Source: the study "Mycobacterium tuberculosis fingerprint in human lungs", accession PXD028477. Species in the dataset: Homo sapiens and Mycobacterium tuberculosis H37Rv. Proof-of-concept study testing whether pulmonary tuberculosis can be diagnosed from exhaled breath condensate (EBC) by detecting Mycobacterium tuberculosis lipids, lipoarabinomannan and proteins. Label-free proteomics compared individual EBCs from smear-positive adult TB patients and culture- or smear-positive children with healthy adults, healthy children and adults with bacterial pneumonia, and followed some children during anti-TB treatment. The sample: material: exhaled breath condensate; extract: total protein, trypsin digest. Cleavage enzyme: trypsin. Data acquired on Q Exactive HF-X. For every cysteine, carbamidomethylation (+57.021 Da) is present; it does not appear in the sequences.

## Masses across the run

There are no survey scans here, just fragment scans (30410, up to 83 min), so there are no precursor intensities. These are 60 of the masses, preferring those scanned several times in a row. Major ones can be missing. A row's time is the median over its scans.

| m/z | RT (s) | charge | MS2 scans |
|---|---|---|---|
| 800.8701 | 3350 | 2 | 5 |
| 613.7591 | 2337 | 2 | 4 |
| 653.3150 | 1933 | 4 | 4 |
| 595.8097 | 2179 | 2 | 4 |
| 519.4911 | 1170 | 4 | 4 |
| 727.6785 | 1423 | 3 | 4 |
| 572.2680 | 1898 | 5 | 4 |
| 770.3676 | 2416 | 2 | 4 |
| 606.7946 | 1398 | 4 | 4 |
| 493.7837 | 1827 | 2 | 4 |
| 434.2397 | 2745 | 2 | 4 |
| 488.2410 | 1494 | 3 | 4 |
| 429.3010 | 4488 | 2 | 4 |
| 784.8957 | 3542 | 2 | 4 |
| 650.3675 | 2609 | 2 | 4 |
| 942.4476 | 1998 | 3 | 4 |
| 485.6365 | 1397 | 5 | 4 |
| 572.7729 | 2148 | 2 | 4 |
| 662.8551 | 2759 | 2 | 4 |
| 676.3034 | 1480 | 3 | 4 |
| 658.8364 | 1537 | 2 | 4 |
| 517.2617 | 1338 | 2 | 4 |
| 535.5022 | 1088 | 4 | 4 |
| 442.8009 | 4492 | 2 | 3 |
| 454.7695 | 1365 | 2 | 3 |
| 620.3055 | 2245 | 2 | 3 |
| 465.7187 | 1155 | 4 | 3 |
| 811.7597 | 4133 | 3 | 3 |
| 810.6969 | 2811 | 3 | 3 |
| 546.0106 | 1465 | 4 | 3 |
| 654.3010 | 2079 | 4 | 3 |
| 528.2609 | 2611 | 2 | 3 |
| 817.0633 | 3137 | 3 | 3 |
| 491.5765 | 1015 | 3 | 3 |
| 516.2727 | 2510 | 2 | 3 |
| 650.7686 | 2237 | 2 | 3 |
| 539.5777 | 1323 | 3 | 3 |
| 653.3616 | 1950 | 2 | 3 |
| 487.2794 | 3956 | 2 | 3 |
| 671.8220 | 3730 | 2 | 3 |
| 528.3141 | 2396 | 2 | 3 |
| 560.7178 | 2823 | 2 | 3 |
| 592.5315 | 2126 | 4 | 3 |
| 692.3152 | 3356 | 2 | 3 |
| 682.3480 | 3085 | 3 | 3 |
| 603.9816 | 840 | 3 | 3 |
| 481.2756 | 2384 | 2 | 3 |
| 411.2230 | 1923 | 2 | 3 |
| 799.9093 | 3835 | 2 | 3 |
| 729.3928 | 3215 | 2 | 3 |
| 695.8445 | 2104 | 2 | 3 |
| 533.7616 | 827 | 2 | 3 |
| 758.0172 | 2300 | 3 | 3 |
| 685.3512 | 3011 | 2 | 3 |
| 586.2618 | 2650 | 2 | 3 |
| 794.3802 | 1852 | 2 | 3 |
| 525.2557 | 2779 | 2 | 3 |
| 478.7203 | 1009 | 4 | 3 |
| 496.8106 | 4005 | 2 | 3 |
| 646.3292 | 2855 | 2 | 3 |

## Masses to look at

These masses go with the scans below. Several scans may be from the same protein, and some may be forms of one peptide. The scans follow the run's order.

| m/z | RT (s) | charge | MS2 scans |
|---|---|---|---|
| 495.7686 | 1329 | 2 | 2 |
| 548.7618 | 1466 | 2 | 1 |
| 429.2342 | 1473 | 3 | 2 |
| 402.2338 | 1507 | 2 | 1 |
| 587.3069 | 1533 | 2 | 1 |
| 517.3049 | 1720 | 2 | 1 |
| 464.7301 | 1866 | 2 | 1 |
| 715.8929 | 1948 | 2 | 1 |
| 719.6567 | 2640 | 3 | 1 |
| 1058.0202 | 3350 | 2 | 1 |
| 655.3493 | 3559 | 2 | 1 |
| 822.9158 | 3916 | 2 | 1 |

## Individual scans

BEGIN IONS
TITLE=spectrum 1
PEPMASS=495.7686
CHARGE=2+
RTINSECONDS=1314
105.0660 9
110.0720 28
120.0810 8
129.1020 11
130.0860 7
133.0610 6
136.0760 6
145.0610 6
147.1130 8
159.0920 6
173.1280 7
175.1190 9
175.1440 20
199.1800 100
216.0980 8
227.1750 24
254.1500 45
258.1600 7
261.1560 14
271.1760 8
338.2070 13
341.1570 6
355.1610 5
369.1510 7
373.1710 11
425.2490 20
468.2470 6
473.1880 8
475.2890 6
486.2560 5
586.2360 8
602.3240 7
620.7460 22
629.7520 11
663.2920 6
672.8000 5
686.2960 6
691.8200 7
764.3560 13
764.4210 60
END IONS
Leading candidate: LLSQEAAMK - probable, 90%
From: NADH-quinone oxidoreductase subunit N (nuoN, P9WIW9)
Peak labels:
147.11,y1+ +K
764.36,y7+
227.18,b2+ +LL
129.10,y1-H2O+
130.09,y1-NH3+
199.18,a2+

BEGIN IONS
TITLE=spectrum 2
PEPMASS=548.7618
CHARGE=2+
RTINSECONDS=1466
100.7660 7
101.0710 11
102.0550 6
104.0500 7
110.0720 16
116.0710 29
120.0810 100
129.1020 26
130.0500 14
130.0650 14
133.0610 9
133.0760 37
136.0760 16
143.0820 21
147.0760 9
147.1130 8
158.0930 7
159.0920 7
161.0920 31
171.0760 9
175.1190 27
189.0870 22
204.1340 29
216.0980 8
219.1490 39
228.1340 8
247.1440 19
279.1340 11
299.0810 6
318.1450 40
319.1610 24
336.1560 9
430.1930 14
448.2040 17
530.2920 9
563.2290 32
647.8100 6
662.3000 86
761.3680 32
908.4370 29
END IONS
Leading candidate: STFVVDEDGK - confident, 99%
From: Putative peroxiredoxin Rv2521 (bcp, P9WIE1)
Peak labels:
147.11,y1+ +K
204.13,y2+ +G
319.16,y3+ +D
448.20,y4+ +E
563.23,y5+ +D
662.30,y6+ +V
761.37,y7+ +V
908.44,y8+ +F
189.09,b2+ +ST
336.16,b3+ +F
129.10,y1-H2O+
430.19,y4-H2O+
171.08,b2-H2O+
318.15,b3-H2O+
161.09,a2+
219.15,FV-CO internal
247.14,FV internal
102.06,imm E
120.08,imm F

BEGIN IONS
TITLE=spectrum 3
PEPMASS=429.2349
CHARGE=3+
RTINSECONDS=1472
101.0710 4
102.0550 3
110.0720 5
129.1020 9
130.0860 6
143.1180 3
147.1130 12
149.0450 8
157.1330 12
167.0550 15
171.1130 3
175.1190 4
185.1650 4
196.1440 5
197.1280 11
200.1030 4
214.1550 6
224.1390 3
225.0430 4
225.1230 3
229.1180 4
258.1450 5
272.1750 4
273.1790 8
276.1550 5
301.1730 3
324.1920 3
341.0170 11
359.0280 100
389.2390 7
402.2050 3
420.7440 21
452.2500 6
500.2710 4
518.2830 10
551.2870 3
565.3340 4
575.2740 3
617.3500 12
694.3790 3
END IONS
Leading candidate: ALGAAVHYAAVDK - probable, 90%
From: Mycosin-5 (mycP5, O53945)
Peak labels:
147.11,y1+ +K
402.21,y7++
551.29,y11++
129.10,y1-H2O+
130.09,y1-NH3+
224.14,b3-H2O+
157.13,a2+
214.16,a3+
110.07,imm H

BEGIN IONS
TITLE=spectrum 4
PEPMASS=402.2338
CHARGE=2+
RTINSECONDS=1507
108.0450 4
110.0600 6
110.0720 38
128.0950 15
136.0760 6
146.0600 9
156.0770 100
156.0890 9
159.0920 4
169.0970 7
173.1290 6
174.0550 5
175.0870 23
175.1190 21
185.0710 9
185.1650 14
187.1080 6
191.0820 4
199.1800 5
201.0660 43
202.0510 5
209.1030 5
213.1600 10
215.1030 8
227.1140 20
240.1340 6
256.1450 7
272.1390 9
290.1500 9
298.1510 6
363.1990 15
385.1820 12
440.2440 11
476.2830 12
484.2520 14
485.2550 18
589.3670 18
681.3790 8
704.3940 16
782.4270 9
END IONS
Leading candidate: VDLITSR - confident, 99%
From: RNA-binding protein KhpA (khpA, P9WFM7)
Peak labels:
175.12,y1+ +R
363.20,y3+ +TS
476.28,y4+ +I
589.37,y5+ +L
704.39,y6+ +D
215.10,b2+ +VD
187.11,a2+

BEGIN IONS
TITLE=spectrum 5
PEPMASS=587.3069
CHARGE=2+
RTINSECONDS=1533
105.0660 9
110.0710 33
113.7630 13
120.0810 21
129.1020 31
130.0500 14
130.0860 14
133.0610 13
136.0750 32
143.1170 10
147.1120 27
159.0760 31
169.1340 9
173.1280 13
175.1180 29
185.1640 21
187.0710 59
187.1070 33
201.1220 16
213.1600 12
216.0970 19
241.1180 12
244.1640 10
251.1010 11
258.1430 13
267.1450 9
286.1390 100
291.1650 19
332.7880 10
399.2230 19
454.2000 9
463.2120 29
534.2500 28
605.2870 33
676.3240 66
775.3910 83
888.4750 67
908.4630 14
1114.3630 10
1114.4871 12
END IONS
Leading candidate: DAVIVAAAGDGSK - confident, 99%
From: Mycosin-5 (mycP5, O53945)
Peak labels:
147.11,y1+ +K
291.17,y3+ +GS
463.21,y5+ +GD
534.25,y6+ +A
605.29,y7+ +A
676.32,y8+ +A
775.39,y9+ +V
888.48,y10+ +I
187.07,b2+ +DA
286.14,b3+ +V
399.22,b4+ +I
129.10,y1-H2O+
130.09,y1-NH3+
159.08,a2+
258.14,a3+
185.16,VI-CO internal
213.16,VI internal

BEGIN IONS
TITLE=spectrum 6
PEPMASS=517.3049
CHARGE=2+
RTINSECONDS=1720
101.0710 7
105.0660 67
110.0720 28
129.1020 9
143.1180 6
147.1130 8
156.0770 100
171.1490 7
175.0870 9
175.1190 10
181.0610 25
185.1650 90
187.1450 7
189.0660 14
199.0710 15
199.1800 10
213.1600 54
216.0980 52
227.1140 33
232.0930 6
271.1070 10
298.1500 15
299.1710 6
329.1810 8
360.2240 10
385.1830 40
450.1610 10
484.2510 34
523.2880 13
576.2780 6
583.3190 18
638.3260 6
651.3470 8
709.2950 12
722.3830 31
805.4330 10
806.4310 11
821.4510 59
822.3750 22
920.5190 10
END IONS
Leading candidate: IVVAQYNVK - confident, 99%
From: Putative peroxiredoxin Rv2521 (bcp, P9WIE1)
Peak labels:
147.11,y1+ +K
360.22,y3+ +NV
523.29,y4+ +Y
651.35,y5+ +Q
722.38,y6+ +A
821.45,y7+ +V
920.52,y8+ +V
213.16,b2+ +IV
129.10,y1-H2O+
185.17,a2+
299.17,VAQ internal
101.07,imm Q

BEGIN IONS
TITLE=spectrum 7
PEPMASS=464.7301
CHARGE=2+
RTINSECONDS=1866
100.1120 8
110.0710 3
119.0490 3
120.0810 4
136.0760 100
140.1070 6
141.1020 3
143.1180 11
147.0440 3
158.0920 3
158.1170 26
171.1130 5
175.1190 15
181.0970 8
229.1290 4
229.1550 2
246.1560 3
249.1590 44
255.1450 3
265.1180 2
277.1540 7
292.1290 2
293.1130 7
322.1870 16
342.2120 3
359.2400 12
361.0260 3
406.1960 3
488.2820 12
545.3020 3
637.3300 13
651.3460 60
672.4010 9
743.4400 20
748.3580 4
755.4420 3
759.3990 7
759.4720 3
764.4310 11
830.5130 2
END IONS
Leading candidate: YQSLDFR - likely, 80%
From: Uncharacterised methyltransferase Rv1498c (Rv1498c, P9WLW9) (or a close relative), if the peptide is right
Peak labels:
175.12,y1+ +R
322.19,y2+ +F
637.33,y5+ +SLD
292.13,b2+ +YQ
158.09,y1-NH3+
748.36,y6-NH3+
120.08,imm F
136.08,imm Y
Likely interfering peptide: YLYEIAR, charge 2, m/z 464.25; its peaks: y2+ 246.16, b2+ 277.15, y3+ 359.24, y4+ 488.28, y5+ 651.35, y6+ 764.43

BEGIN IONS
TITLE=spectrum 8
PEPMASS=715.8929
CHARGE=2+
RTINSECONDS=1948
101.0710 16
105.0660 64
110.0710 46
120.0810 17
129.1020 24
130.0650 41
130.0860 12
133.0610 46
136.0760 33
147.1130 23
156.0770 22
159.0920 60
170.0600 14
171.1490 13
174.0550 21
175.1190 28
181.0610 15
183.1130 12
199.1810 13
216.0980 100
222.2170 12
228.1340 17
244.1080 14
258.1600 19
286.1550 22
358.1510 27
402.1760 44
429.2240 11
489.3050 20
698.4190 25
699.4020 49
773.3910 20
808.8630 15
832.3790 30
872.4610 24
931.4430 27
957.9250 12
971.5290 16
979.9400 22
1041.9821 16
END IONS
Leading candidate: none found

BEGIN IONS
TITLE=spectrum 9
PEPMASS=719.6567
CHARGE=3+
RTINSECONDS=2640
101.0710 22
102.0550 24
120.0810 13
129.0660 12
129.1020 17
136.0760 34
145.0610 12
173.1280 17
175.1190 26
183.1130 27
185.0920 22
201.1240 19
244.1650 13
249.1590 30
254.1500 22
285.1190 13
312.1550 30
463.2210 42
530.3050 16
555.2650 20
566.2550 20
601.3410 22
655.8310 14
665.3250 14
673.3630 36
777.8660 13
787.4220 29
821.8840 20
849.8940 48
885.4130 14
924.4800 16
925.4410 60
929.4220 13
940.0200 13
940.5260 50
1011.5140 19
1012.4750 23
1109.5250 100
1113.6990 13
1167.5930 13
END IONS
Leading candidate: GADGSAGSEDADLSHWAGLGQR - confident, 99%
From: NADH-quinone oxidoreductase subunit N (nuoN, P9WIW9)
Peak labels:
175.12,y1+ +R
530.31,y5+
601.34,y6+ +A
787.42,y7+ +W
924.48,y8+ +H
1011.51,y9+ +S
655.83,y12++ +ADL
777.87,y14++ +ED
849.89,y16++ +GS
885.41,y17++ +A
129.07,b2+ +GA
101.07,a2+
102.06,imm E

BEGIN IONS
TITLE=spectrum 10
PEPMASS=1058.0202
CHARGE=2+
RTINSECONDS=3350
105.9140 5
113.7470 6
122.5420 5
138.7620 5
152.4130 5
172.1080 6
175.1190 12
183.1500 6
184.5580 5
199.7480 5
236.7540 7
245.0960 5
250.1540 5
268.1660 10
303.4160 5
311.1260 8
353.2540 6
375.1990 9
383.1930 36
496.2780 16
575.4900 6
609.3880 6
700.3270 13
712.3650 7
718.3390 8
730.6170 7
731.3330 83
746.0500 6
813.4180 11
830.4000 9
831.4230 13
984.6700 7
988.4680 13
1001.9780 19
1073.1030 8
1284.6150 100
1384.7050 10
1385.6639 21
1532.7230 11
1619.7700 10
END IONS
Leading candidate: LPGLDSFTPQASAVPGSDAER - confident, 98%
From: NADH-quinone oxidoreductase subunit N (nuoN, P9WIW9)
Peak labels:
175.12,y1+ +R
375.20,y3+ +AE
731.33,y7+
830.40,y8+ +V
988.47,y10+ +SA
1284.62,y13+ +PQA
1385.66,y14+ +T
1532.72,y15+ +F
1619.77,y16+ +S
268.17,b3+ +LPG
496.28,b5+ +LD
831.42,b8+ +SFT
1384.71,b14+
250.15,b3-H2O+
712.37,b7-H2O+
813.42,b8-H2O+
183.15,a2+
383.19,PGLD internal

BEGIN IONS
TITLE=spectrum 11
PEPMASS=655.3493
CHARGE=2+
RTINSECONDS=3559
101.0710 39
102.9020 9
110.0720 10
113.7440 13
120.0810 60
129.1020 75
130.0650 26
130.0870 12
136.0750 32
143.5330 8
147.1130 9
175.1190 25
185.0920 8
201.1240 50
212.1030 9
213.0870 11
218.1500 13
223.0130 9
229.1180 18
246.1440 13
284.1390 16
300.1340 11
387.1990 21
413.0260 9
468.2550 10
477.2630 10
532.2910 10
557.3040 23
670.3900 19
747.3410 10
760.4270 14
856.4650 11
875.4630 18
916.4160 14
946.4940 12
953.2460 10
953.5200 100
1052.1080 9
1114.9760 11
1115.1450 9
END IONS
Leading candidate: DLQPWLAVPDR - confident, 99%
From: Probable histone acetyltransferase Rv0428c (Rv0428c, P96274)
Peak labels:
175.12,y1+ +R
387.20,y3+ +PD
557.30,y5+ +AV
670.39,y6+ +L
856.47,y7+ +W
953.52,y8+ +P
477.26,y8++
229.12,b2+ +DL
468.26,y4-H2O+
532.29,y9-H2O++
201.12,a2+
101.07,imm Q

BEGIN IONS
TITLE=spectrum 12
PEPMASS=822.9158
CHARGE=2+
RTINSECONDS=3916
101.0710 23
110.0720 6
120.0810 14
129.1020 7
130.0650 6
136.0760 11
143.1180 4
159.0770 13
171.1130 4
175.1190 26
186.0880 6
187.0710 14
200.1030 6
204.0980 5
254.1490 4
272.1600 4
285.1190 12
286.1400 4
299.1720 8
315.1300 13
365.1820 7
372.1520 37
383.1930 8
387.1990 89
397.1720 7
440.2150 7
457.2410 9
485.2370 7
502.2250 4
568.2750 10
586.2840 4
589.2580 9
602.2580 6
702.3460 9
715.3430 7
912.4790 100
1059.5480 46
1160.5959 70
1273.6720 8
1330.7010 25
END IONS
Leading candidate: DAQGLTFPLLSDPDR - confident, 99%
From: Putative peroxiredoxin Rv2521 (bcp, P9WIE1)
Peak labels:
175.12,y1+ +R
387.20,y3+ +PD
502.23,y4+ +D
589.26,y5+ +S
702.35,y6+ +L
912.48,y8+ +PL
1059.55,y9+ +F
1160.60,y10+ +T
1273.67,y11+ +L
1330.70,y12+ +G
187.07,b2+ +DA
315.13,b3+ +Q
372.15,b4+ +G
485.24,b5+ +L
586.28,b6+ +T
568.28,b6-H2O+
715.34,b7-H2O+
159.08,a2+
457.24,a5+
143.12,GL-CO internal
171.11,GL internal
186.09,QG internal
200.10,AQ internal
254.15,GLT-H2O internal
272.16,GLT internal
299.17,QGL internal
101.07,imm Q
120.08,imm F

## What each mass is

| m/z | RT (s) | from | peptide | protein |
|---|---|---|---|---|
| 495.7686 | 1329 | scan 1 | LLSQEAAMK | nuoN |
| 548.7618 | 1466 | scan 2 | STFVVDEDGK | bcp |
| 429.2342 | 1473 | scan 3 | ALGAAVHYAAVDK | mycP5 |
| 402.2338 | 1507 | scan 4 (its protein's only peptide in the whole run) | VDLITSR | khpA (rests on one peptide) |
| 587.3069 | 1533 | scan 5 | DAVIVAAAGDGSK | mycP5 |
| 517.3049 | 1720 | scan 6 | IVVAQYNVK | bcp |
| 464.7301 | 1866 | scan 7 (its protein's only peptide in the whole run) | YQSLDFR (uncertain) | Rv1498c (or a close relative), if the peptide is right (rests on one peptide) |
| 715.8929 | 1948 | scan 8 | not assigned | - |
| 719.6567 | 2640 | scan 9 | GADGSAGSEDADLSHWAGLGQR | nuoN |
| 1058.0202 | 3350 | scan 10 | LPGLDSFTPQASAVPGSDAER | nuoN |
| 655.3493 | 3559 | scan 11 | DLQPWLAVPDR | Rv0428c |
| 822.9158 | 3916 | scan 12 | DAQGLTFPLLSDPDR | bcp |

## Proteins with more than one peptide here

- Scans 1, 9 and 10: 3 peptides of NADH-quinone oxidoreductase subunit N (nuoN, P9WIW9). These scans cover residues 120-140, 198-206 and 394-415 of its 531 residues.
- Scans 2, 6 and 12: 3 peptides of Putative peroxiredoxin Rv2521 (bcp, P9WIE1). These scans cover residues 86-100 and 125-143 of its 157 residues.
- Scans 3 and 5: 2 peptides of Mycosin-5 (mycP5, O53945). These scans cover residues 345-370 of its 585 residues.